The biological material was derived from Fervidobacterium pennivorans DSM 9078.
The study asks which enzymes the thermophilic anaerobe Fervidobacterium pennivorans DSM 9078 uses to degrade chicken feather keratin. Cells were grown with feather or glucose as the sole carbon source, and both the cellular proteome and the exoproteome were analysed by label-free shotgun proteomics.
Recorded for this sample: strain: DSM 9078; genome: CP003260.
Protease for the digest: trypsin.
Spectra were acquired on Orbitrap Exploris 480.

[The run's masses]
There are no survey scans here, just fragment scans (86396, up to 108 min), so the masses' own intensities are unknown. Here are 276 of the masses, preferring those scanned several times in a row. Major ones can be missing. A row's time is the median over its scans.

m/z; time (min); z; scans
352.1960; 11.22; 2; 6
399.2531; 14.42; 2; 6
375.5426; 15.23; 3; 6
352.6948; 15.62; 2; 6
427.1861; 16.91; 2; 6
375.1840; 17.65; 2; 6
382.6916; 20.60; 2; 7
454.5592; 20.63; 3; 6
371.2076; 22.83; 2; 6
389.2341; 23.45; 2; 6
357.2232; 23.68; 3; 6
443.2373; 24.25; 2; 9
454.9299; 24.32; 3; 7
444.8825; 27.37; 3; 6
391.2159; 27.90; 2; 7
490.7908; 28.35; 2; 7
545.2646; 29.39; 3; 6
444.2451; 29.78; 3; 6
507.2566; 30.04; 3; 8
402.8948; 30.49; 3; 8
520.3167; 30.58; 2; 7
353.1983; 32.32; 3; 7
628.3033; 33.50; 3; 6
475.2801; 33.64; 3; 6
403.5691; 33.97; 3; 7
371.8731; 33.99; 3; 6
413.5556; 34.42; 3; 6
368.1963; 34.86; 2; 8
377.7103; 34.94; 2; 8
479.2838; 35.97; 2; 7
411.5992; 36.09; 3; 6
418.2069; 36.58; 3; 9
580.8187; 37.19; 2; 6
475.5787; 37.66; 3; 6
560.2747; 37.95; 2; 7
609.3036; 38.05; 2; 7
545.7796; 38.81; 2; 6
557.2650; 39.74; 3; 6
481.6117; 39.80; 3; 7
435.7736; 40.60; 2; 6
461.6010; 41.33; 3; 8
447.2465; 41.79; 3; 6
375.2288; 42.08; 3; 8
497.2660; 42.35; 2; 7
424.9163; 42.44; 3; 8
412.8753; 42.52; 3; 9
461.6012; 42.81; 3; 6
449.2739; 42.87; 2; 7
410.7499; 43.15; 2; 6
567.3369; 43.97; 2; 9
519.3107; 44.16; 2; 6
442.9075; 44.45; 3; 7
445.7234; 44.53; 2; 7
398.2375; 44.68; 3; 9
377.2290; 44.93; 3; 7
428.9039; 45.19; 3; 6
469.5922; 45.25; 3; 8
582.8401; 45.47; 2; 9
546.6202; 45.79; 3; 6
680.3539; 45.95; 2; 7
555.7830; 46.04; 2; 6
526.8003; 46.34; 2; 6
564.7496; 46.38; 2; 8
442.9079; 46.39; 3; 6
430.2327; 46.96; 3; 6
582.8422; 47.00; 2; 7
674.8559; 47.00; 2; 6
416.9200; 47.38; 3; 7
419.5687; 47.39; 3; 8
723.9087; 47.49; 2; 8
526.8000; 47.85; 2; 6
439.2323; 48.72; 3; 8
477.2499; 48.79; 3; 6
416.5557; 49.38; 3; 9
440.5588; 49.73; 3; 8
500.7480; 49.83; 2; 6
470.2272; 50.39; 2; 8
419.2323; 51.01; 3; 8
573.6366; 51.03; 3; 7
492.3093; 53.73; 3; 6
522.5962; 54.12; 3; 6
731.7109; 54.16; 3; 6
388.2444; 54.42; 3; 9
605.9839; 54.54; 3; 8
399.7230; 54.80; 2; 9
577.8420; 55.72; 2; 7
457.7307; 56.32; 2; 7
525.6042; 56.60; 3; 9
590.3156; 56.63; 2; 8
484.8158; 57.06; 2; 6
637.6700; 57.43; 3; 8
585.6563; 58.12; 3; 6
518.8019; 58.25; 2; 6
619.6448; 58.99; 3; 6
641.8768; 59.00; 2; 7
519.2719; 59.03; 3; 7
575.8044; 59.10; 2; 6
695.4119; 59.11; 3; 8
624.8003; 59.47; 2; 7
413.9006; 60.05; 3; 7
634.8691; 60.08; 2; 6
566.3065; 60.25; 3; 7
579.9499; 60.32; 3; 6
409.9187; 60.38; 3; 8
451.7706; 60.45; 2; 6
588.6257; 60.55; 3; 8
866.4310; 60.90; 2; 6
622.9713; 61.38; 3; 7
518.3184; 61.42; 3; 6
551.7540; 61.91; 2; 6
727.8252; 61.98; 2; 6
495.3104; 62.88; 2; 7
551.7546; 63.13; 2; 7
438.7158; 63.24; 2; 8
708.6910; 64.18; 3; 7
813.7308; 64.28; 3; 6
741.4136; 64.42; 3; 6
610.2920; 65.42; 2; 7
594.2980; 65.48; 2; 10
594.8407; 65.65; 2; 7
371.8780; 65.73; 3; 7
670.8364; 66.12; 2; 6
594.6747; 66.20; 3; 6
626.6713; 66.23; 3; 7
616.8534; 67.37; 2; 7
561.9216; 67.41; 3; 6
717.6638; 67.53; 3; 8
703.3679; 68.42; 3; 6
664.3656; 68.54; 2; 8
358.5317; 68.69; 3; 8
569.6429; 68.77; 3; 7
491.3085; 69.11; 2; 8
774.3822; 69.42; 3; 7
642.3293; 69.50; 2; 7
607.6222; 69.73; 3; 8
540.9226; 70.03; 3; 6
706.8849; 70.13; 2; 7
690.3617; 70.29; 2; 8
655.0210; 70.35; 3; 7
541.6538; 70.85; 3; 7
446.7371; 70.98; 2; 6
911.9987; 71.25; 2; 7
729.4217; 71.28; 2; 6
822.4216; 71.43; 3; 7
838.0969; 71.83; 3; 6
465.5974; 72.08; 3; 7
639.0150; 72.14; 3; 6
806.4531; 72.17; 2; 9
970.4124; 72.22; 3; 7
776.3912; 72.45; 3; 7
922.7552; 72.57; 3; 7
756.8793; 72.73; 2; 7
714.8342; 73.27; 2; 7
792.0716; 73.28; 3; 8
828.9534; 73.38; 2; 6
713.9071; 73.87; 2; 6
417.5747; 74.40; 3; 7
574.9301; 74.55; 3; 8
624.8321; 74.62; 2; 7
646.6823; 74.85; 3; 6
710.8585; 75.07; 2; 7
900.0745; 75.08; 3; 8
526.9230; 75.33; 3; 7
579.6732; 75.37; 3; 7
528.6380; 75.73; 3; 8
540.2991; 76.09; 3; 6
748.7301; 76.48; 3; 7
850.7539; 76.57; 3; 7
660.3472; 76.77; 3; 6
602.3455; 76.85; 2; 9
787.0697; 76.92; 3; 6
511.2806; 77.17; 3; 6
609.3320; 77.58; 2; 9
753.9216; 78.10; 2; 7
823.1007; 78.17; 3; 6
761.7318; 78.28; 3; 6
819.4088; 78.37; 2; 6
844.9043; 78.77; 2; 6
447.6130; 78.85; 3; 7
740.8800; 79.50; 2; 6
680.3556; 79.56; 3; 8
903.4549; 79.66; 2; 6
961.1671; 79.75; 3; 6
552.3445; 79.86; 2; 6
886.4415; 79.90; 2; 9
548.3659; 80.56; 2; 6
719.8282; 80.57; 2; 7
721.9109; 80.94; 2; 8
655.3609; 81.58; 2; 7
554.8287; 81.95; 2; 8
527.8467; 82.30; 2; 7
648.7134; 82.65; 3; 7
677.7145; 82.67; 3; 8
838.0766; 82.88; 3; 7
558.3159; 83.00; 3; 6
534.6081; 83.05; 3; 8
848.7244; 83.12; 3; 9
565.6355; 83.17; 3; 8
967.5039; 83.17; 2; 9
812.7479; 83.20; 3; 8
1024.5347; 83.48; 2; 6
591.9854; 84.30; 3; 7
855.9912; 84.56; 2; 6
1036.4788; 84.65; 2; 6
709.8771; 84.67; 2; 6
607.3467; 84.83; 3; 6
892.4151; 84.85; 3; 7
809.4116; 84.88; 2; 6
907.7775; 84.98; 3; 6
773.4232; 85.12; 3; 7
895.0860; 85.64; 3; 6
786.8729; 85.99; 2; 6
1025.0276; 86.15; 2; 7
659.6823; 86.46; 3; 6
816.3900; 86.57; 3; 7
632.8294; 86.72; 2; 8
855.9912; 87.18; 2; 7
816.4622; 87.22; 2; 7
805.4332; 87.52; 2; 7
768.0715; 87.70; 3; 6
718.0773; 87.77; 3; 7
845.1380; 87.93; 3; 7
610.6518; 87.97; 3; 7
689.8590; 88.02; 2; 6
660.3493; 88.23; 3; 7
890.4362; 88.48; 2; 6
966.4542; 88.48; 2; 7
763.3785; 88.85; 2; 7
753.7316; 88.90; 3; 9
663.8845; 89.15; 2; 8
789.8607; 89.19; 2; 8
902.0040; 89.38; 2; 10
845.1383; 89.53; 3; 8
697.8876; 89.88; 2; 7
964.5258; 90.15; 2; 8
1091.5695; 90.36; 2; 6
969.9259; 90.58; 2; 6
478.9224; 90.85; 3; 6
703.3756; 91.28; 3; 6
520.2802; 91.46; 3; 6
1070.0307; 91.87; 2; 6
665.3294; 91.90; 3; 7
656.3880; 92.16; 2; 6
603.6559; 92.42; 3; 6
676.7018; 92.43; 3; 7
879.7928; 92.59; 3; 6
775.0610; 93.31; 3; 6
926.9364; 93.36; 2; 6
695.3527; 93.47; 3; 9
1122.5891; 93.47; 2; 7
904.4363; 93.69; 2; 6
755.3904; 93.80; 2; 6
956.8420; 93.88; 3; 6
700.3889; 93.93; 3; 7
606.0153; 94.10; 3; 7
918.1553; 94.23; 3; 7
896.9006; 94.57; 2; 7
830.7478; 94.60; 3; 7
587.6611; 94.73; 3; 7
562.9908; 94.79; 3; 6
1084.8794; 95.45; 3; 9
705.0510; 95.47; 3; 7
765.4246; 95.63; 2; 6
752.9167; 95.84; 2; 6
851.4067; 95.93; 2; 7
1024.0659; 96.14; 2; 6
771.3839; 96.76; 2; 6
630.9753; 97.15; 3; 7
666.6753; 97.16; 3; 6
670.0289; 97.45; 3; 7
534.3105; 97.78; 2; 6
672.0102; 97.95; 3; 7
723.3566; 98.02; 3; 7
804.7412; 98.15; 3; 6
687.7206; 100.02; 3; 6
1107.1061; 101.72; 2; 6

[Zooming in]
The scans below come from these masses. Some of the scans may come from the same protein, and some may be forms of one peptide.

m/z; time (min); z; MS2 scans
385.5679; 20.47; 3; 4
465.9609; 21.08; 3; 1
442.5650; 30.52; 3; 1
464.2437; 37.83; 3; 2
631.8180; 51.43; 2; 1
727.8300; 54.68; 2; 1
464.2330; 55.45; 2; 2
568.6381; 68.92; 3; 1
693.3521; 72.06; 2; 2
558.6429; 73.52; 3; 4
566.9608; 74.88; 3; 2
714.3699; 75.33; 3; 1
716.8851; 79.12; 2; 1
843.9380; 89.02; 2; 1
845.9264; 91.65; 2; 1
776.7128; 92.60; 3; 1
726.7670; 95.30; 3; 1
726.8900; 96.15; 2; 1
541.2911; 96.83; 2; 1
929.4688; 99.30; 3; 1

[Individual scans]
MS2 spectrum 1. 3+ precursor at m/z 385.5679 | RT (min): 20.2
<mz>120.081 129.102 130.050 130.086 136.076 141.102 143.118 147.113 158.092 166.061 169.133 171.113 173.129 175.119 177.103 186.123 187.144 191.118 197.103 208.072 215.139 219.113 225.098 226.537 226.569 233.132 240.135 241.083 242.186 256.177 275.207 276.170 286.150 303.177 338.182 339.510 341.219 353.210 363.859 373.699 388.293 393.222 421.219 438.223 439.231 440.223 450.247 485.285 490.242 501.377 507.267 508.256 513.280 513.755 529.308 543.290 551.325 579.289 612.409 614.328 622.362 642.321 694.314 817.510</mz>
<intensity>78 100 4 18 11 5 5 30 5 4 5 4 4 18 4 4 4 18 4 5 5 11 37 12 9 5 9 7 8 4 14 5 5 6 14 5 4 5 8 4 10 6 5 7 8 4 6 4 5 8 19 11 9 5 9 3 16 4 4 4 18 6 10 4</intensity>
Identified fragments: 147.113 -> y(1)+; 275.207 -> y(2)+; 388.293 -> y(3)+; 501.377 -> y(4)+; 817.510 -> y(7)+; 225.098 -> b(2)+; 338.182 -> b(3)+; 439.231 -> b(4)+; 129.102 -> y(1)-H2O+; 130.086 -> y(1)-NH3+; 612.409 -> y(5)-NH3+; 421.219 -> b(4)-H2O+; 508.256 -> b(5)-H2O+; 197.103 -> a(2)+
Ranking:
* SHITSQLLKK (secure, 99%)
Protein: Type I restriction enzyme endonuclease subunit (Ferpe_0555, H9UAZ7)

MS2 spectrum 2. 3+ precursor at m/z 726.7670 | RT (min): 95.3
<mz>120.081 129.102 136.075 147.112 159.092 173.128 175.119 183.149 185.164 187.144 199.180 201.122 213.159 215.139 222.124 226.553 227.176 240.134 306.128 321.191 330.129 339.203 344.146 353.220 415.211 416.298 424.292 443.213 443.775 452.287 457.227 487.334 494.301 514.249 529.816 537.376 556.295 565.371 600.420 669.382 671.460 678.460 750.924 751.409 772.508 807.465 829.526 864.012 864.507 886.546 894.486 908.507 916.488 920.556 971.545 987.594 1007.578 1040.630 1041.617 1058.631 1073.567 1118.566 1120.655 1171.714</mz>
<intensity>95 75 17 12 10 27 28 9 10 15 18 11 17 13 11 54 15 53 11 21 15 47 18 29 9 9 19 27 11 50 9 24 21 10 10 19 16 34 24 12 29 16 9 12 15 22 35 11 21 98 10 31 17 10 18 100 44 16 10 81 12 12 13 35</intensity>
Identified fragments: no assignments
Ranking: no peptide assigned

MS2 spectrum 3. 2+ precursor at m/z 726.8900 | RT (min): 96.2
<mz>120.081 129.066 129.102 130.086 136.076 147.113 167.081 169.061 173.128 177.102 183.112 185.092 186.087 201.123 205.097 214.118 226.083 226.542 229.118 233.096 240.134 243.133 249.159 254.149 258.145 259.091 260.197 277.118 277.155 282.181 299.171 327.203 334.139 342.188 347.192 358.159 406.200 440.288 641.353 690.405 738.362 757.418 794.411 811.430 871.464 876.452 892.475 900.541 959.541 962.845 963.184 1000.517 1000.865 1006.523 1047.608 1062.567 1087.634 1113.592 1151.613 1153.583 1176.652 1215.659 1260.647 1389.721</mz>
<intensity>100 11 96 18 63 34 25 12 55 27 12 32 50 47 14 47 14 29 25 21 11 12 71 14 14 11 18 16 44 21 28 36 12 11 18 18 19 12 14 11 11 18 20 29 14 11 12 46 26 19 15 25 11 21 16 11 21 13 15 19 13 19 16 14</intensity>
Identified fragments: 147.113 -> y(1)+; 260.197 -> y(2)+; 892.475 -> y(7)+; 1006.523 -> y(8)+; 1153.583 -> y(9)+; 201.123 -> b(2)+; 129.102 -> y(1)-H2O+; 130.086 -> y(1)-NH3+; 183.112 -> b(2)-H2O+; 282.181 -> b(3)-H2O+; 173.128 -> a(2)+; 120.081 -> F immonium
Ranking:
* LSVFNNFEEILK (secure, 99%)
Protein: Deoxyribodipyrimidine photo-lyase (Ferpe_1590, H9UDQ6)
Further peaks fit a co-eluting peptide: YLEFPITTLDLK, charge 2, m/z 726.90; its peaks: 277.155 -> b(2)+; 406.200 -> b(3)+; 690.405 -> y(6)+; 900.541 -> y(8)+; 1047.608 -> y(9)+; 1176.652 -> y(10)+

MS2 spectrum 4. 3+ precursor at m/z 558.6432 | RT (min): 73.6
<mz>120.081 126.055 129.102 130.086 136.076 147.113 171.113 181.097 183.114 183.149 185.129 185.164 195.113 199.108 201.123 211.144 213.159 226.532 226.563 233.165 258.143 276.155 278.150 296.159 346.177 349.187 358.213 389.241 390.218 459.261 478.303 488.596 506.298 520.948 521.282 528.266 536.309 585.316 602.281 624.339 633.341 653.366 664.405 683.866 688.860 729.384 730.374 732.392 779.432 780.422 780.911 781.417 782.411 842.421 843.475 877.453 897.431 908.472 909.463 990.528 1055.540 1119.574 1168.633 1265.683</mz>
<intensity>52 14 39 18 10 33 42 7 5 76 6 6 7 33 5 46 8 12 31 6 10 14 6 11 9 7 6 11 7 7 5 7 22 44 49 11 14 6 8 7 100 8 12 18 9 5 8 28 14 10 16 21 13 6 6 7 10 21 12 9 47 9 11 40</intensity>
Identified fragments: 147.113 -> y(1)+; 276.155 -> y(2)+; 389.241 -> y(3)+; 536.309 -> y(4)+; 664.405 -> y(5)+; 779.432 -> y(6)+; 390.218 -> y(6)++; 908.472 -> y(7)+; 1055.540 -> y(8)+; 528.266 -> y(8)++; 1168.633 -> y(9)+; 1265.683 -> y(10)+; 633.341 -> y(10)++; 683.866 -> y(11)++; 732.392 -> y(12)++; 488.596 -> y(12)+++; 780.911 -> y(13)++; 520.948 -> y(13)+++; 211.144 -> b(2)+; 506.298 -> b(5)+; 129.102 -> y(1)-H2O+; 130.086 -> y(1)-NH3+; 258.143 -> y(2)-H2O+; 624.339 -> y(10)-H2O++; 183.149 -> a(2)+; 478.303 -> a(5)+; 171.113 -> PT-CO internal; 181.097 -> PT-H2O internal; 195.113 -> PP internal; 199.108 -> PT internal; 278.150 -> PPT-H2O internal; 296.159 -> PPT internal; 358.213 -> PLF internal; 459.261 -> TPLF internal; 602.281 -> PLFED internal; 653.366 -> PPTPLF internal; 730.374 -> PLFEDK internal; 120.081 -> F immonium; 521.282 -> y(13)+++ iso1; 781.417 -> y(13)++ iso1
Ranking:
* IPPTPLFEDKFLEK (secure, 99%)
Protein: Type I restriction enzyme endonuclease subunit (Ferpe_0555, H9UAZ7)

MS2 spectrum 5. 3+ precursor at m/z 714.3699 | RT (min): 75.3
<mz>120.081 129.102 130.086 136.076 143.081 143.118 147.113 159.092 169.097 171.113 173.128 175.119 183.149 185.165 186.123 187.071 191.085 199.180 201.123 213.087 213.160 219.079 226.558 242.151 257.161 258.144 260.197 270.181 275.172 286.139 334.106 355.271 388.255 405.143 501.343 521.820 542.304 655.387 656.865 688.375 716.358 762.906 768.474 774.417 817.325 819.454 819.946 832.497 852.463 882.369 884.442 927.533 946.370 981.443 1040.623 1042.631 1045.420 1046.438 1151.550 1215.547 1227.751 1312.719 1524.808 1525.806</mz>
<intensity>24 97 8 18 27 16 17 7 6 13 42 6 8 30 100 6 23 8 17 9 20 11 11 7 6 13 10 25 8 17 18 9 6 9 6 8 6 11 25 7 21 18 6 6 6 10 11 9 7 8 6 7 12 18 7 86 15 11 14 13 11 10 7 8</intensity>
Identified fragments: 147.113 -> y(1)+; 260.197 -> y(2)+; 774.417 -> y(6)+; 1312.719 -> y(11)+; 656.865 -> y(11)++; 1524.808 -> y(13)+; 762.906 -> y(13)++; 819.454 -> y(14)++; 219.079 -> b(2)+; 334.106 -> b(3)+; 405.143 -> b(4)+; 129.102 -> y(1)-H2O+; 130.086 -> y(1)-NH3+; 191.085 -> a(2)+; 136.076 -> Y immonium; 1525.806 -> y(13)+ iso1
Ranking:
* SMDAVLPDPEALKYVHDLK (secure, 99%)
Protein: Type I restriction enzyme endonuclease subunit (Ferpe_0555, H9UAZ7)

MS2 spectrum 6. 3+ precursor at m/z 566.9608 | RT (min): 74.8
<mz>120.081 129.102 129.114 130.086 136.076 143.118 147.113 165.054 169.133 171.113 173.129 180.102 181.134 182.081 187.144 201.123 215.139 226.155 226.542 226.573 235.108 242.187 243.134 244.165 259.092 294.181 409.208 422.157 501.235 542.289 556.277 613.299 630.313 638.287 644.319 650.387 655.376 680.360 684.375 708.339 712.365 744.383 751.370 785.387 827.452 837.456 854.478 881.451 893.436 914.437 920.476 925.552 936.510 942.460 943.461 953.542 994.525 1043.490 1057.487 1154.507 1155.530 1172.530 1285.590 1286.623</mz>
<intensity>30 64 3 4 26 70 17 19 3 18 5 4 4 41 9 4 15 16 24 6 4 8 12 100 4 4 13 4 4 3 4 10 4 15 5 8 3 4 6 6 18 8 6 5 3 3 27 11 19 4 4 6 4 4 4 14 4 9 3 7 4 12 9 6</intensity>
Identified fragments: 147.113 -> y(1)+; 244.165 -> y(2)+; 180.102 -> y(3)++; 744.383 -> y(7)+; 881.451 -> y(8)+; 994.525 -> y(9)+; 1286.623 -> y(11)+; 708.339 -> y(12)++; 171.113 -> b(2)+; 542.289 -> b(5)+; 129.102 -> y(1)-H2O+; 130.086 -> y(1)-NH3+; 226.155 -> y(2)-H2O+; 143.118 -> a(2)+; 422.157 -> EEY internal; 136.076 -> Y immonium
Ranking:
* GIIEEYLHSQGIDPK (secure, 99%)
Protein: Type I restriction enzyme endonuclease subunit (Ferpe_0555, H9UAZ7)

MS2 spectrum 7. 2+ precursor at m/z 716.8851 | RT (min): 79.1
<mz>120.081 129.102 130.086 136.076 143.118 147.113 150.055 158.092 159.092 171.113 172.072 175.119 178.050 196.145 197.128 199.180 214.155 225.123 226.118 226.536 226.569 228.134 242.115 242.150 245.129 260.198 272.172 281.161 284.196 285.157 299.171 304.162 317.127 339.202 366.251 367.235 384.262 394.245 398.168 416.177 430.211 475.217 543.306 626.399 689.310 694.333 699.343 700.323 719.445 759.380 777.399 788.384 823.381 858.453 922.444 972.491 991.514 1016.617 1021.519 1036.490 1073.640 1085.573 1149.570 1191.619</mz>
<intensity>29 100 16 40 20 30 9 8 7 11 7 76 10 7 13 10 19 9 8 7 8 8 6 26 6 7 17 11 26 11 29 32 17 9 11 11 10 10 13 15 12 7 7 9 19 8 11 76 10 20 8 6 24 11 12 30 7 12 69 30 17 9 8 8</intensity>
Identified fragments: 147.113 -> y(1)+; 777.399 -> y(7)+; 1021.519 -> y(9)+; 1191.619 -> y(11)+; 242.150 -> b(2)+; 299.171 -> b(3)+; 129.102 -> y(1)-H2O+; 130.086 -> y(1)-NH3+; 225.123 -> b(2)-NH3+; 281.161 -> b(3)-H2O+; 394.245 -> b(4)-H2O+; 214.155 -> a(2)+; 475.217 -> PFTE internal; 689.310 -> PFTEVD internal; 120.081 -> F immonium
Ranking:
* QLGIPFTEVDVSK (probable, 85%)
Protein: Glutaredoxin-like protein, YruB-family (Ferpe_1184, H9UCN4)
Further peaks fit a co-eluting peptide: LGLINVELM(ox)C(cam)VR, charge 2, m/z 716.89; its peaks: 171.113 -> b(2)+; 175.119 -> y(1)+; 284.196 -> b(3)+; 694.333 -> y(5)+; 823.381 -> y(6)+; 922.444 -> y(7)+; 1036.490 -> y(8)+; 1149.570 -> y(9)+

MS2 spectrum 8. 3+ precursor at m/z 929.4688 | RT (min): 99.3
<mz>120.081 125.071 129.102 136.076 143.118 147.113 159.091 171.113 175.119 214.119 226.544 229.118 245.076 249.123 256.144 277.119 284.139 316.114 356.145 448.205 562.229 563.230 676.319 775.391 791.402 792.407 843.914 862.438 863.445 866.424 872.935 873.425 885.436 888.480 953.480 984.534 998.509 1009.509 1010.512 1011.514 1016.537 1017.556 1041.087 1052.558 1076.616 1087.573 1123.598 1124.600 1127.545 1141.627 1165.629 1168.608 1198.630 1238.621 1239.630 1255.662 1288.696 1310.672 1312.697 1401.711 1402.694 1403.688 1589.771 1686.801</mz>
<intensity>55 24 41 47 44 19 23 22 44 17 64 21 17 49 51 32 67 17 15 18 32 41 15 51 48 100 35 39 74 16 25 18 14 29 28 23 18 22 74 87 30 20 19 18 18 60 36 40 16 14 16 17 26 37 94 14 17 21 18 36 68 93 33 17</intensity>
Identified fragments: no assignments
Ranking: none found

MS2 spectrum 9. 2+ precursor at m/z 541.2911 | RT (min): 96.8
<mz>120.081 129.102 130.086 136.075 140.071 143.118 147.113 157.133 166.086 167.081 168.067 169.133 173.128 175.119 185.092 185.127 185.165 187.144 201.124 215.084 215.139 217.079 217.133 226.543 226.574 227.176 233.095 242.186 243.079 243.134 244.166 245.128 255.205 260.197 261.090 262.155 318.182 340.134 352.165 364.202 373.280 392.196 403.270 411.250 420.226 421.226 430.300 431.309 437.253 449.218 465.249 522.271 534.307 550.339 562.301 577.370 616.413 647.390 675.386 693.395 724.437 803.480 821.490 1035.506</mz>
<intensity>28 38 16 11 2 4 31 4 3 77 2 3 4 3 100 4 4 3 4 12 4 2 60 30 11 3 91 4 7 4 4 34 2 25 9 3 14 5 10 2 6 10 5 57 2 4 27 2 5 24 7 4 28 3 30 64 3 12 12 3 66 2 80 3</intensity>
Identified fragments: 147.113 -> y(1)+; 260.197 -> y(2)+; 373.280 -> y(3)+; 430.300 -> y(4)+; 577.370 -> y(5)+; 724.437 -> y(6)+; 821.490 -> y(7)+; 411.250 -> y(7)++; 261.090 -> b(2)+; 129.102 -> y(1)-H2O+; 130.086 -> y(1)-NH3+; 242.186 -> y(2)-H2O+; 243.079 -> b(2)-H2O+; 340.134 -> b(3)-H2O+; 233.095 -> a(2)+; 217.133 -> PF-CO internal; 227.176 -> LL internal; 245.128 -> PF internal; 318.182 -> FGL internal; 352.165 -> FFG internal; 392.196 -> PFF internal; 449.218 -> PFFG internal; 465.249 -> FFGL internal; 562.301 -> PFFGL internal; 675.386 -> PFFGLL internal; 120.081 -> F immonium
Ranking:
* EMPFFGLLK (secure, 99%)
Protein: Type I restriction enzyme endonuclease subunit (Ferpe_0555, H9UAZ7)

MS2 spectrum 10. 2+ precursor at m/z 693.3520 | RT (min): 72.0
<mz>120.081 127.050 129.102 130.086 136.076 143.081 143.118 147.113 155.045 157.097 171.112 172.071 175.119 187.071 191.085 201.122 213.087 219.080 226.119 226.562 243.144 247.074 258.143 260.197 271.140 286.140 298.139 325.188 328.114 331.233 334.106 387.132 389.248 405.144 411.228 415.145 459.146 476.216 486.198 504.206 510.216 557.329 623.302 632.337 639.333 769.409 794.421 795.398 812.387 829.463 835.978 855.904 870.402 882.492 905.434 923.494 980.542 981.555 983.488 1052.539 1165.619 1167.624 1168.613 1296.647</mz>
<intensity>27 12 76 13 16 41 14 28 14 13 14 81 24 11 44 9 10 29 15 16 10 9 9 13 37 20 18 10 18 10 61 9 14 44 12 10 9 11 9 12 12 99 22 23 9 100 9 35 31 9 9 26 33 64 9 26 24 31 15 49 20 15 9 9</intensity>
Compared with scan 5, this peptide measures about 755.40 Da lighter. Recurring here: that scan's b(2)+, b(3)+, b(4)+, y(1)+ and y(2)+. Shifted by that mass: scan 5's y(11)+ to 557.329 (y(5)+ here), y(13)+ to 769.409 (y(7)+ here).
Identified fragments: 147.113 -> y(1)+; 260.197 -> y(2)+; 331.233 -> y(3)+; 557.329 -> y(5)+; 769.409 -> y(7)+; 882.492 -> y(8)+; 981.555 -> y(9)+; 1167.624 -> y(11)+; 219.080 -> b(2)+; 334.106 -> b(3)+; 405.144 -> b(4)+; 504.206 -> b(5)+; 129.102 -> y(1)-H2O+; 130.086 -> y(1)-NH3+; 387.132 -> b(4)-H2O+; 486.198 -> b(5)-H2O+; 191.085 -> a(2)+; 476.216 -> a(5)+; 286.140 -> DAV internal; 298.139 -> PEA internal; 510.216 -> PDPEA internal; 623.302 -> PDPEAL internal
Ranking:
* SMDAVLPDPEALK (secure, 99%)
Protein: Type I restriction enzyme endonuclease subunit (Ferpe_0555, H9UAZ7)
Further peaks fit a co-eluting peptide: GNVVSPDDMIEKYGADTLR, charge 3, m/z 694.01; its peaks: 172.071 -> b(2)+; 175.119 -> y(1)+; 271.140 -> b(3)+; 389.248 -> y(3)+; 632.337 -> y(6)+; 795.398 -> y(7)+; 923.494 -> y(8)+; 1052.539 -> y(9)+; 1165.619 -> y(10)+

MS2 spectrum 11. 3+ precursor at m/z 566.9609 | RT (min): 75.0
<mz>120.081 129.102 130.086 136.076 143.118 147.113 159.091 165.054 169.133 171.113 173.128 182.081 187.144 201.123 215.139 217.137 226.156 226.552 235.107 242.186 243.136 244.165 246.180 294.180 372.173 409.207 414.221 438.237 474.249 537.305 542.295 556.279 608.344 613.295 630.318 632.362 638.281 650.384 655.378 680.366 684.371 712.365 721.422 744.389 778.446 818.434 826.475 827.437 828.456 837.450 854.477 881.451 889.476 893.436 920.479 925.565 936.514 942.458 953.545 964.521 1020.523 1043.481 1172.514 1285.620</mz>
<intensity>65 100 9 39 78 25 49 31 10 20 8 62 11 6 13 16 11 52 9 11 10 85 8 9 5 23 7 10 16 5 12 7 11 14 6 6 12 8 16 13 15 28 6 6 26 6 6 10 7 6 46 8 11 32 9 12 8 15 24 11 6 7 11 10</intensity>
Same precursor as scan 6 and at about the same time. Shared peaks include that scan's b(2)+, y(1)+, y(2)+, y(7)+ and y(8)+.
Identified fragments: 147.113 -> y(1)+; 244.165 -> y(2)+; 744.389 -> y(7)+; 881.451 -> y(8)+; 171.113 -> b(2)+; 818.434 -> b(7)+; 129.102 -> y(1)-H2O+; 130.086 -> y(1)-NH3+; 226.156 -> y(2)-H2O+; 143.118 -> a(2)+; 136.076 -> Y immonium
Ranking:
* GIIEEYLHSQGIDPK (probable, 90%)
Protein: Type I restriction enzyme endonuclease subunit (Ferpe_0555, H9UAZ7)
Further peaks fit a co-eluting peptide: GEKVQLVDFGTFEVK, charge 3, m/z 565.97; its peaks: 246.180 -> y(2)+; 542.295 -> b(5)+; 655.378 -> b(6)+; 680.366 -> y(6)+; 942.458 -> y(8)+

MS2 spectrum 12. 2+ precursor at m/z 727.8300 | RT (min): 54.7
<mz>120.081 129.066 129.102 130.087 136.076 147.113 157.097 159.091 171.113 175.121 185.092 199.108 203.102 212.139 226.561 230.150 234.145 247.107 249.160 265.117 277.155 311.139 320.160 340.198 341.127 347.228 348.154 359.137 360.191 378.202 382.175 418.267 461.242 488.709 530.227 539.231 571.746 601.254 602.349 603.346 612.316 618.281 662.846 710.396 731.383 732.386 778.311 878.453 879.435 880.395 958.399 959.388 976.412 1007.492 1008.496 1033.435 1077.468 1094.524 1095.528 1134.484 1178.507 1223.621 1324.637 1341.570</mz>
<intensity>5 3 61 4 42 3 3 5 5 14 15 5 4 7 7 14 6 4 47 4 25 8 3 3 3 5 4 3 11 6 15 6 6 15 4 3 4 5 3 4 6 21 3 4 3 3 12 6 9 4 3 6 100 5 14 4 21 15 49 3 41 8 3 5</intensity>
Identified fragments: 175.121 -> y(1)+; 618.281 -> y(4)+; 778.311 -> y(5)+; 976.412 -> y(7)+; 488.709 -> y(7)++; 1077.468 -> y(8)+; 539.231 -> y(8)++; 1178.507 -> y(9)+; 1341.570 -> y(10)+; 277.155 -> b(2)+; 378.202 -> b(3)+; 601.254 -> y(4)-NH3+; 958.399 -> y(7)-H2O+; 959.388 -> y(7)-NH3+; 530.227 -> y(8)-H2O++; 360.191 -> b(3)-H2O+; 461.242 -> b(4)-H2O+; 249.160 -> a(2)+; 171.113 -> TP-CO internal; 185.092 -> TT-H2O internal; 199.108 -> TP internal; 203.102 -> TT internal; 247.107 -> YT-H2O internal; 265.117 -> YT internal; 341.127 -> PTC(cam)-H2O internal; 359.137 -> PTC(cam) internal; 136.076 -> Y immonium; 159.091 -> W immonium
Ranking:
* IYTTPTC(cam)PWC(cam)R (secure, 99%)
Protein: Glutaredoxin-like protein, YruB-family (Ferpe_1184, H9UCN4)
Further peaks fit a co-eluting peptide: GATKSEFEQLWR, charge 2, m/z 726.37; its peaks: 129.066 -> b(2)+; 731.383 -> y(5)+; 878.453 -> y(6)+; 1007.492 -> y(7)+; 1094.524 -> y(8)+

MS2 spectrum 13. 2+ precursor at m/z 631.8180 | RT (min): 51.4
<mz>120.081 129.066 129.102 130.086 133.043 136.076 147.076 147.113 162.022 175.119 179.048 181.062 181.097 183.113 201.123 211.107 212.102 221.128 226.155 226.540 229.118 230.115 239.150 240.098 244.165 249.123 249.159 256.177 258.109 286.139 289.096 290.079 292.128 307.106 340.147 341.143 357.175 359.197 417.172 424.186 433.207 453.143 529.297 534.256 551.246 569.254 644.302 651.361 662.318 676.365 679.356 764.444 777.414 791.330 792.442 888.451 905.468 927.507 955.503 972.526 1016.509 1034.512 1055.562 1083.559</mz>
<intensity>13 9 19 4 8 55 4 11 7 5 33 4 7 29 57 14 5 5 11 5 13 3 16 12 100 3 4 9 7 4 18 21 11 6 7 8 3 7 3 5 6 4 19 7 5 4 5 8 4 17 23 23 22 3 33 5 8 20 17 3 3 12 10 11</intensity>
Identified fragments: 147.113 -> y(1)+; 244.165 -> y(2)+; 529.297 -> y(5)+; 676.365 -> y(6)+; 777.414 -> y(7)+; 905.468 -> y(8)+; 1034.512 -> y(9)+; 229.118 -> b(2)+; 129.102 -> y(1)-H2O+; 130.086 -> y(1)-NH3+; 226.155 -> y(2)-H2O+; 888.451 -> y(8)-NH3+; 1016.509 -> y(9)-H2O+; 211.107 -> b(2)-H2O+; 340.147 -> b(3)-H2O+; 569.254 -> b(5)-H2O+; 201.123 -> a(2)+; 286.139 -> GLD internal; 357.175 -> VEQ internal; 433.207 -> FGLD internal; 120.081 -> F immonium
Ranking:
* EVEQTFGLDPK (secure, 99%)
Protein: Type I restriction enzyme endonuclease subunit (Ferpe_0555, H9UAZ7)

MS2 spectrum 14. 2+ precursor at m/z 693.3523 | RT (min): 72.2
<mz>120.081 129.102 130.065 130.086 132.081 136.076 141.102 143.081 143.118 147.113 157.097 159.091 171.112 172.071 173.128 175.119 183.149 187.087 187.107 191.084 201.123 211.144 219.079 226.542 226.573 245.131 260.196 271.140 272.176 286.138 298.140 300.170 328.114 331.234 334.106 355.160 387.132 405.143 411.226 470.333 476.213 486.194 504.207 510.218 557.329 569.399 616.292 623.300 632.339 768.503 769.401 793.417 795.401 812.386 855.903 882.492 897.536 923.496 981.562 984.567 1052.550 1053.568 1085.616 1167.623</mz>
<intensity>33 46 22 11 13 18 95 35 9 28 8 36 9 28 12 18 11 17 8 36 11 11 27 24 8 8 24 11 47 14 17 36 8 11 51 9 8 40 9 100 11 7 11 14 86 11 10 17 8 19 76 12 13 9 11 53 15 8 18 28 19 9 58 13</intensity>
The same precursor as scan 10 and at about the same time. The peaks in common include that scan's y(1)+, y(2)+, y(3)+, y(5)+, y(7)+, y(8)+, y(9)+ and y(11)+.
Identified fragments: 147.113 -> y(1)+; 260.196 -> y(2)+; 331.234 -> y(3)+; 557.329 -> y(5)+; 769.401 -> y(7)+; 882.492 -> y(8)+; 981.562 -> y(9)+; 1167.623 -> y(11)+; 219.079 -> b(2)+; 334.106 -> b(3)+; 405.143 -> b(4)+; 504.207 -> b(5)+; 129.102 -> y(1)-H2O+; 130.086 -> y(1)-NH3+; 387.132 -> b(4)-H2O+; 191.084 -> a(2)+; 476.213 -> a(5)+; 286.138 -> DAV internal; 298.140 -> PEA internal; 411.226 -> PEAL internal; 510.218 -> PDPEA internal; 623.300 -> PDPEAL internal
Ranking:
* SMDAVLPDPEALK (secure, 99%)
Protein: Type I restriction enzyme endonuclease subunit (Ferpe_0555, H9UAZ7)
Further peaks fit a co-eluting peptide: GNVVSPDDMIEKYGADTLR, charge 3, m/z 694.01; its peaks: 172.071 -> b(2)+; 175.119 -> y(1)+; 271.140 -> b(3)+; 632.339 -> y(6)+; 795.401 -> y(7)+; 923.496 -> y(8)+

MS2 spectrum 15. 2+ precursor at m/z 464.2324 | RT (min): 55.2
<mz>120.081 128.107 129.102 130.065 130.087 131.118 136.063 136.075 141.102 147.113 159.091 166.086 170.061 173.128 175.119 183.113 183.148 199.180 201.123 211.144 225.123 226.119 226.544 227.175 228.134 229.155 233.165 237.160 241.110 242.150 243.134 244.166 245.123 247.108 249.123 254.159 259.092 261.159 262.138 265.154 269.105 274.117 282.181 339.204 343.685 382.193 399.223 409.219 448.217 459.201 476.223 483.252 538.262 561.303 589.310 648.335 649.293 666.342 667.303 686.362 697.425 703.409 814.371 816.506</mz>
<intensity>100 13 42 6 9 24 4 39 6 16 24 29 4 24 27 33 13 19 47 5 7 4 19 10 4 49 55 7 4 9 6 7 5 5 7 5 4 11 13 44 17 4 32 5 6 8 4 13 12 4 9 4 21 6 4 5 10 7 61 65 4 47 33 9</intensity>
Identified fragments: 175.119 -> y(1)+; 409.219 -> y(3)+; 538.262 -> y(4)+; 667.303 -> y(5)+; 814.371 -> y(6)+; 261.159 -> b(2)+; 245.123 -> y(2)-NH3+; 649.293 -> y(5)-H2O+; 233.165 -> a(2)+; 120.081 -> F immonium
Ranking:
* LFEEFSR (secure, 99%)
Protein: Deoxyribodipyrimidine photo-lyase (Ferpe_1590, H9UDQ6)

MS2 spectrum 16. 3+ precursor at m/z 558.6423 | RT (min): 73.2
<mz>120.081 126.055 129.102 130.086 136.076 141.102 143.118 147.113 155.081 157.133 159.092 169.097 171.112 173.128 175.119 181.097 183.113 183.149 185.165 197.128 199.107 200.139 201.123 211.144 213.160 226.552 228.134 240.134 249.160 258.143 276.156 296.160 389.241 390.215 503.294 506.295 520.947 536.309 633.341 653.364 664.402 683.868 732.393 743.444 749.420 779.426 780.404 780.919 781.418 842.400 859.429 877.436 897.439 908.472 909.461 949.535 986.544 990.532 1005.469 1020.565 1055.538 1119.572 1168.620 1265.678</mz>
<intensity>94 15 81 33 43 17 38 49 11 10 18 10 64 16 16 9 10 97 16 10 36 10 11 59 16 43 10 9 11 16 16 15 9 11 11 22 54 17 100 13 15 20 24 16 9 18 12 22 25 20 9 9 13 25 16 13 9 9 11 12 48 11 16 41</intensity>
Same precursor as scan 4 and at about the same time. Shared peaks include that scan's y(8)+, y(9)+, y(10)+, y(10)++, y(11)++, y(12)++, y(13)++ and y(13)+++.
Identified fragments: 147.113 -> y(1)+; 276.156 -> y(2)+; 389.241 -> y(3)+; 536.309 -> y(4)+; 664.402 -> y(5)+; 779.426 -> y(6)+; 390.215 -> y(6)++; 908.472 -> y(7)+; 1055.538 -> y(8)+; 1168.620 -> y(9)+; 1265.678 -> y(10)+; 633.341 -> y(10)++; 683.868 -> y(11)++; 732.393 -> y(12)++; 780.919 -> y(13)++; 520.947 -> y(13)+++; 211.144 -> b(2)+; 506.295 -> b(5)+; 129.102 -> y(1)-H2O+; 130.086 -> y(1)-NH3+; 258.143 -> y(2)-H2O+; 183.149 -> a(2)+; 171.112 -> PT-CO internal; 181.097 -> PT-H2O internal; 199.107 -> PT internal; 296.160 -> PPT internal; 653.364 -> PPTPLF internal; 120.081 -> F immonium; 781.418 -> y(13)++ iso1
Ranking:
* IPPTPLFEDKFLEK (secure, 99%)
Protein: Type I restriction enzyme endonuclease subunit (Ferpe_0555, H9UAZ7)

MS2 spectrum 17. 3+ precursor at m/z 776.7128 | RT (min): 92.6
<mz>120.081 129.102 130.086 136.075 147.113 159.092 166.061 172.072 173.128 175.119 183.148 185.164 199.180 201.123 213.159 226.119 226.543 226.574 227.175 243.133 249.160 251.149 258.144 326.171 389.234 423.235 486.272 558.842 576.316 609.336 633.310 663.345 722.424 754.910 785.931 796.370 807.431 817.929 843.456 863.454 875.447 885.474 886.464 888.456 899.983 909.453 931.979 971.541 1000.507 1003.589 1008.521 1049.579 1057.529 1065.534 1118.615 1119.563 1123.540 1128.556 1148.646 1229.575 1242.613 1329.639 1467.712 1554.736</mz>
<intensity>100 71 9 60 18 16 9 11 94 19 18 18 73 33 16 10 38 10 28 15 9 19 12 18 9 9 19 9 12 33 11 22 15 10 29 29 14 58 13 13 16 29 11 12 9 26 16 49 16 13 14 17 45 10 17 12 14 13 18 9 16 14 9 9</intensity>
Identified fragments: 147.113 -> y(1)+; 389.234 -> y(3)+; 633.310 -> y(5)+; 796.370 -> y(6)+; 909.453 -> y(7)+; 1008.521 -> y(8)+; 1123.540 -> y(9)+; 227.175 -> b(2)+; 129.102 -> y(1)-H2O+; 130.086 -> y(1)-NH3+; 258.144 -> y(2)-H2O+; 199.180 -> a(2)+; 136.075 -> Y immonium; 159.092 -> W immonium
Ranking:
* LLEEYKENWDVLYDELEK (probable, 90%)
Protein: Type I restriction enzyme endonuclease subunit (Ferpe_0555, H9UAZ7)

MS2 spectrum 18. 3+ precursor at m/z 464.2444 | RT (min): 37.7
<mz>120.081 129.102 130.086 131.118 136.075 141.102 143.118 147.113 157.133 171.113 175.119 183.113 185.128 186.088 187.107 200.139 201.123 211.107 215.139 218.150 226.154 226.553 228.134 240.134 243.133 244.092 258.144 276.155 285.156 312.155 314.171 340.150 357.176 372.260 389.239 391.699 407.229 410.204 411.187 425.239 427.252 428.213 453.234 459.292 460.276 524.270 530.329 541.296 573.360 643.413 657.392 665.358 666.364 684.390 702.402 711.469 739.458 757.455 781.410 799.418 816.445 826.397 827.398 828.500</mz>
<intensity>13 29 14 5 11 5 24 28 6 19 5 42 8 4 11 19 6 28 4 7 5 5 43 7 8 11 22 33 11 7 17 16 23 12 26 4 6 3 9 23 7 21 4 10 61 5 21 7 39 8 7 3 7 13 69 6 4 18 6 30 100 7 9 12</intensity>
Relative to scan 13, the neutral mass is about 128.09 Da heavier. Recurring here: scan 13's y(1)+. Moved by the same mass: scan 13's y(2)+ to 372.260 (y(3)+ here), y(5)+ to 657.392 (y(6)+ here).
Identified fragments: 147.113 -> y(1)+; 372.260 -> y(3)+; 657.392 -> y(6)+; 129.102 -> y(1)-H2O+; 130.086 -> y(1)-NH3+; 211.107 -> b(2)-H2O+; 340.150 -> b(3)-H2O+; 201.123 -> a(2)+; 120.081 -> F immonium
Ranking:
* EVEQTFGLDPKK (uncertain, 60%)
Protein: Type I restriction enzyme endonuclease subunit (Ferpe_0555, H9UAZ7), if the peptide is right

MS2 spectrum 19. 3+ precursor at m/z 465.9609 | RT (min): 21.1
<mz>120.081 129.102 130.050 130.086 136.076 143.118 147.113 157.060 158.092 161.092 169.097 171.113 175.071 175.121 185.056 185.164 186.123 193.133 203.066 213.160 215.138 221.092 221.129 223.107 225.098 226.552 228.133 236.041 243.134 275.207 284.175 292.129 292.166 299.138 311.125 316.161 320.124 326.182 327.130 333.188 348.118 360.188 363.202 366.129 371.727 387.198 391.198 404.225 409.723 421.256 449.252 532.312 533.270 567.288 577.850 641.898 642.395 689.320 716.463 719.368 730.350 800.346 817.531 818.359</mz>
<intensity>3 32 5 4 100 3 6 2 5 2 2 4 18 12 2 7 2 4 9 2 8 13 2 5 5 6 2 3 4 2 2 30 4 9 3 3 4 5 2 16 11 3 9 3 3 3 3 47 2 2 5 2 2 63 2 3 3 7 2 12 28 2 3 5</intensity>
Identified fragments: 147.113 -> y(1)+; 275.207 -> y(2)+; 716.463 -> y(6)+; 577.850 -> y(10)++; 641.898 -> y(11)++; 129.102 -> y(1)-H2O+; 130.086 -> y(1)-NH3+; 449.252 -> b(4)-NH3+; 642.395 -> y(11)++ iso1
Ranking:
* LKSHITSQLLKK (probable, 90%)
Protein: Type I restriction enzyme endonuclease subunit (Ferpe_0555, H9UAZ7)
Further peaks fit a co-eluting peptide: DSYYAGTR, charge 2, m/z 466.71; its peaks: 203.066 -> b(2)+; 333.188 -> y(3)+; 366.129 -> b(3)+; 404.225 -> y(4)+; 567.288 -> y(5)+; 730.350 -> y(6)+

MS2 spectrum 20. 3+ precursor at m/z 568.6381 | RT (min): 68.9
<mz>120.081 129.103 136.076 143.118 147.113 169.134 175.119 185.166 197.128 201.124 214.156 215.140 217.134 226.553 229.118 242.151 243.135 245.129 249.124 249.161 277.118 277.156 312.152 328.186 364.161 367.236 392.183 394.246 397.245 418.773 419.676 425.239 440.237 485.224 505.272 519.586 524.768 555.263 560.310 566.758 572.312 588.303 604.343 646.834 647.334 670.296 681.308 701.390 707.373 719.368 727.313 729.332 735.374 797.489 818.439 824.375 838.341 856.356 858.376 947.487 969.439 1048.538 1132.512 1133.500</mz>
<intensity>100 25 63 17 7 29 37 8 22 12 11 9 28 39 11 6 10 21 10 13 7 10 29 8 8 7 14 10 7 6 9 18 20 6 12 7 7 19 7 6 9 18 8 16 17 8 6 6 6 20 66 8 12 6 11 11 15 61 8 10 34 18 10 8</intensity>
Identified fragments: 175.119 -> y(1)+; 505.272 -> y(4)+; 604.343 -> y(5)+; 719.368 -> y(6)+; 818.439 -> y(7)+; 947.487 -> y(8)+; 1048.538 -> y(9)+; 524.768 -> y(9)++; 646.834 -> y(11)++; 242.151 -> b(2)+; 394.246 -> b(4)-H2O+; 214.156 -> a(2)+; 120.081 -> F immonium; 647.334 -> y(11)++ iso1
Ranking:
* QLGIPFTEVDVSKDR (secure, 99%)
Protein: Glutaredoxin-like protein, YruB-family (Ferpe_1184, H9UCN4)
Further peaks fit a co-eluting peptide: FPVDLYLEGDDQHR, charge 3, m/z 568.61; its peaks: 245.129 -> b(2)+; 440.237 -> y(3)+; 555.263 -> y(4)+; 572.312 -> b(5)+; 670.296 -> y(5)+; 727.313 -> y(6)+; 735.374 -> b(6)+; 856.356 -> y(7)+; 969.439 -> y(8)+; 1132.512 -> y(9)+

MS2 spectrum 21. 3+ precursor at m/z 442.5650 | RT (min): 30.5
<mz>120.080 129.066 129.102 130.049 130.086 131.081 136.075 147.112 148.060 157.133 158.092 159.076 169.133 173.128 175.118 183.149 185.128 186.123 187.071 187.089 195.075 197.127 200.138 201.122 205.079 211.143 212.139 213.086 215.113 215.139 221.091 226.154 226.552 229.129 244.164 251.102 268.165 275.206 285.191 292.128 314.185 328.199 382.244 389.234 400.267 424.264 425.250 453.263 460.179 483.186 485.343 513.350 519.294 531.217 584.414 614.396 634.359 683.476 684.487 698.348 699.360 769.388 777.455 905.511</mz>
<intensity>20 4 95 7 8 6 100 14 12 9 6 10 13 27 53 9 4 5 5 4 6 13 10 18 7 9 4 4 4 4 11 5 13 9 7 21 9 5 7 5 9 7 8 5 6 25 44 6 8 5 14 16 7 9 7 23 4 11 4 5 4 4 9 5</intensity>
Identified fragments: 147.112 -> y(1)+; 244.164 -> y(2)+; 400.267 -> y(3)+; 513.350 -> y(4)+; 614.396 -> y(5)+; 777.455 -> y(6)+; 389.234 -> y(6)++; 905.511 -> y(8)+; 453.263 -> y(8)++; 129.102 -> y(1)-H2O+; 130.086 -> y(1)-NH3+; 226.154 -> y(2)-H2O+; 460.179 -> b(4)-H2O+; 531.217 -> b(5)-H2O+; 292.128 -> YGA internal; 136.075 -> Y immonium
Ranking:
* QEYGAYTLRPK (secure, 98%)
Protein: Deoxyribodipyrimidine photo-lyase (Ferpe_1590, H9UDQ6)

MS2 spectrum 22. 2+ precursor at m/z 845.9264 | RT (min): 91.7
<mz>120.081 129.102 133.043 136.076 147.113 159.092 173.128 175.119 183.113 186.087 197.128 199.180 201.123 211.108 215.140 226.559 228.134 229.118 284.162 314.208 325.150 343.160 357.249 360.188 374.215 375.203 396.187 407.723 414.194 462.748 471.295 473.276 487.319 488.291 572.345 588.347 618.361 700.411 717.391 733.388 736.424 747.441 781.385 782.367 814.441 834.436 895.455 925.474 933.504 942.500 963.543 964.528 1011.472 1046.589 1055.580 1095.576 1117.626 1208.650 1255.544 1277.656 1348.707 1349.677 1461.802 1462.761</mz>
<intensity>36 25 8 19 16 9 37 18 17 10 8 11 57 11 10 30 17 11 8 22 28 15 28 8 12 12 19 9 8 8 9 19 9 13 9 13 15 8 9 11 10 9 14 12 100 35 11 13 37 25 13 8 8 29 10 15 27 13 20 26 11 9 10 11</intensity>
Identified fragments: 147.113 -> y(1)+; 357.249 -> y(3)+; 471.295 -> y(4)+; 618.361 -> y(5)+; 733.388 -> y(6)+; 834.436 -> y(7)+; 933.504 -> y(8)+; 1046.589 -> y(9)+; 1117.626 -> y(10)+; 1277.656 -> y(11)+; 229.118 -> b(2)+; 343.160 -> b(3)+; 414.194 -> b(4)+; 129.102 -> y(1)-H2O+; 211.108 -> b(2)-H2O+; 325.150 -> b(3)-H2O+; 396.187 -> b(4)-H2O+; 201.123 -> a(2)+; 120.081 -> F immonium; 133.043 -> C(cam) immonium
Ranking:
* EVNAC(cam)ALVTDFNPLK (secure, 99%)
Protein: Deoxyribodipyrimidine photo-lyase (Ferpe_1590, H9UDQ6)
Further peaks fit a co-eluting peptide: SILITDSNHIILSAIQPETIAQR, charge 3, m/z 845.14; its peaks: 175.119 -> y(1)+; 314.208 -> b(3)+; 374.215 -> y(3)+; 588.347 -> y(5)+; 717.391 -> y(6)+; 814.441 -> y(7)+; 942.500 -> y(8)+; 1055.580 -> y(9)+

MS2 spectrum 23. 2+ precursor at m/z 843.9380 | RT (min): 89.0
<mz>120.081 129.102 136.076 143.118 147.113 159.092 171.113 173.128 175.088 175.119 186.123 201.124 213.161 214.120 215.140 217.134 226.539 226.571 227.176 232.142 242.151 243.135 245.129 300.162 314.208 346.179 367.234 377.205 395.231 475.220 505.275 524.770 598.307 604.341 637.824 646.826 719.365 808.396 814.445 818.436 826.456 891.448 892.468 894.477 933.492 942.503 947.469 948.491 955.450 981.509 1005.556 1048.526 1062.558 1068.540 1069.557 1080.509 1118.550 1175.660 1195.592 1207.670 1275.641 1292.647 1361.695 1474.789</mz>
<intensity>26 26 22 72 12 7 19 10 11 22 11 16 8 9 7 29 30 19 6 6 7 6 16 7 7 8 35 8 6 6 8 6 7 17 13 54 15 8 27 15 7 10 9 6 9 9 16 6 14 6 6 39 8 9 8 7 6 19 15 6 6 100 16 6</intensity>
Relative to scan 20, the neutral mass is about 17.03 Da lighter. The peaks in common include scan 20's y(4)+, y(5)+, y(6)+, y(7)+, y(8)+, y(9)+, y(9)++ and y(11)++.
Identified fragments: 175.119 -> y(1)+; 505.275 -> y(4)+; 604.341 -> y(5)+; 719.365 -> y(6)+; 818.436 -> y(7)+; 947.469 -> y(8)+; 1048.526 -> y(9)+; 524.770 -> y(9)++; 1195.592 -> y(10)+; 598.307 -> y(10)++; 1292.647 -> y(11)+; 646.826 -> y(11)++; 395.231 -> b(4)+; 637.824 -> y(11)-H2O++; 367.234 -> a(4)+; 475.220 -> PFTE internal; 120.081 -> F immonium
Ranking:
* (pyro)-QLGIPFTEVDVSKDR (secure, 99%)
Protein: Glutaredoxin-like protein, YruB-family (Ferpe_1184, H9UCN4)

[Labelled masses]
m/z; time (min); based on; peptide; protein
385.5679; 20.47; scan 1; SHITSQLLKK; Type I restriction enzyme endonuclease subunit (H9UAZ7)
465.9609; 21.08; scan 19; LKSHITSQLLKK; Type I restriction enzyme endonuclease subunit (H9UAZ7)
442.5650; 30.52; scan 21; QEYGAYTLRPK; Deoxyribodipyrimidine photo-lyase (H9UDQ6)
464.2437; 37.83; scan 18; EVEQTFGLDPKK (uncertain); Type I restriction enzyme endonuclease subunit (H9UAZ7), if the peptide is right
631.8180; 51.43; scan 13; EVEQTFGLDPK; Type I restriction enzyme endonuclease subunit (H9UAZ7)
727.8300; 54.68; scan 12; IYTTPTC(cam)PWC(cam)R; Glutaredoxin-like protein, YruB-family (H9UCN4)
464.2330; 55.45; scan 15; LFEEFSR; Deoxyribodipyrimidine photo-lyase (H9UDQ6)
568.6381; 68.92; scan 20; QLGIPFTEVDVSKDR; Glutaredoxin-like protein, YruB-family (H9UCN4)
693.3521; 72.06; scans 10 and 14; SMDAVLPDPEALK; Type I restriction enzyme endonuclease subunit (H9UAZ7)
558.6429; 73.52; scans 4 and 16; IPPTPLFEDKFLEK; Type I restriction enzyme endonuclease subunit (H9UAZ7)
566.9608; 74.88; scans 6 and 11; GIIEEYLHSQGIDPK; Type I restriction enzyme endonuclease subunit (H9UAZ7)
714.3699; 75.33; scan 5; SMDAVLPDPEALKYVHDLK; Type I restriction enzyme endonuclease subunit (H9UAZ7)
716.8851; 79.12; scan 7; QLGIPFTEVDVSK; Glutaredoxin-like protein, YruB-family (H9UCN4)
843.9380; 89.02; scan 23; (pyro)-QLGIPFTEVDVSKDR; Glutaredoxin-like protein, YruB-family (H9UCN4)
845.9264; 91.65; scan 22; EVNAC(cam)ALVTDFNPLK; Deoxyribodipyrimidine photo-lyase (H9UDQ6)
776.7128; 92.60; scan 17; LLEEYKENWDVLYDELEK; Type I restriction enzyme endonuclease subunit (H9UAZ7)
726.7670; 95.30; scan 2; unlabelled; -
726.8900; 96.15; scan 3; LSVFNNFEEILK; Deoxyribodipyrimidine photo-lyase (H9UDQ6)
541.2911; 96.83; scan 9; EMPFFGLLK; Type I restriction enzyme endonuclease subunit (H9UAZ7)
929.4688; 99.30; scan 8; unlabelled; -

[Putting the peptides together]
- Scans 1, 4, 5, 6, 9, 10, 11, 13, 14, 16, 17 and 19: 9 peptides of Type I restriction enzyme endonuclease subunit (Ferpe_0555, H9UAZ7). These scans cover residues 794-812, 841-869, 911-928, 938-948, 950-958 and 1008-1019 of its 1068 residues. Scan 18 may belong here too.
- Scans 3, 15, 21 and 22: 4 peptides of Deoxyribodipyrimidine photo-lyase (Ferpe_1590, H9UDQ6). These scans cover residues 115-129, 164-174, 202-213 and 237-243 of its 465 residues.
- Scans 7, 12, 20 and 23: 3 peptides of Glutaredoxin-like protein, YruB-family (Ferpe_1184, H9UCN4). These scans cover residues 8-18 and 26-40 of its 80 residues.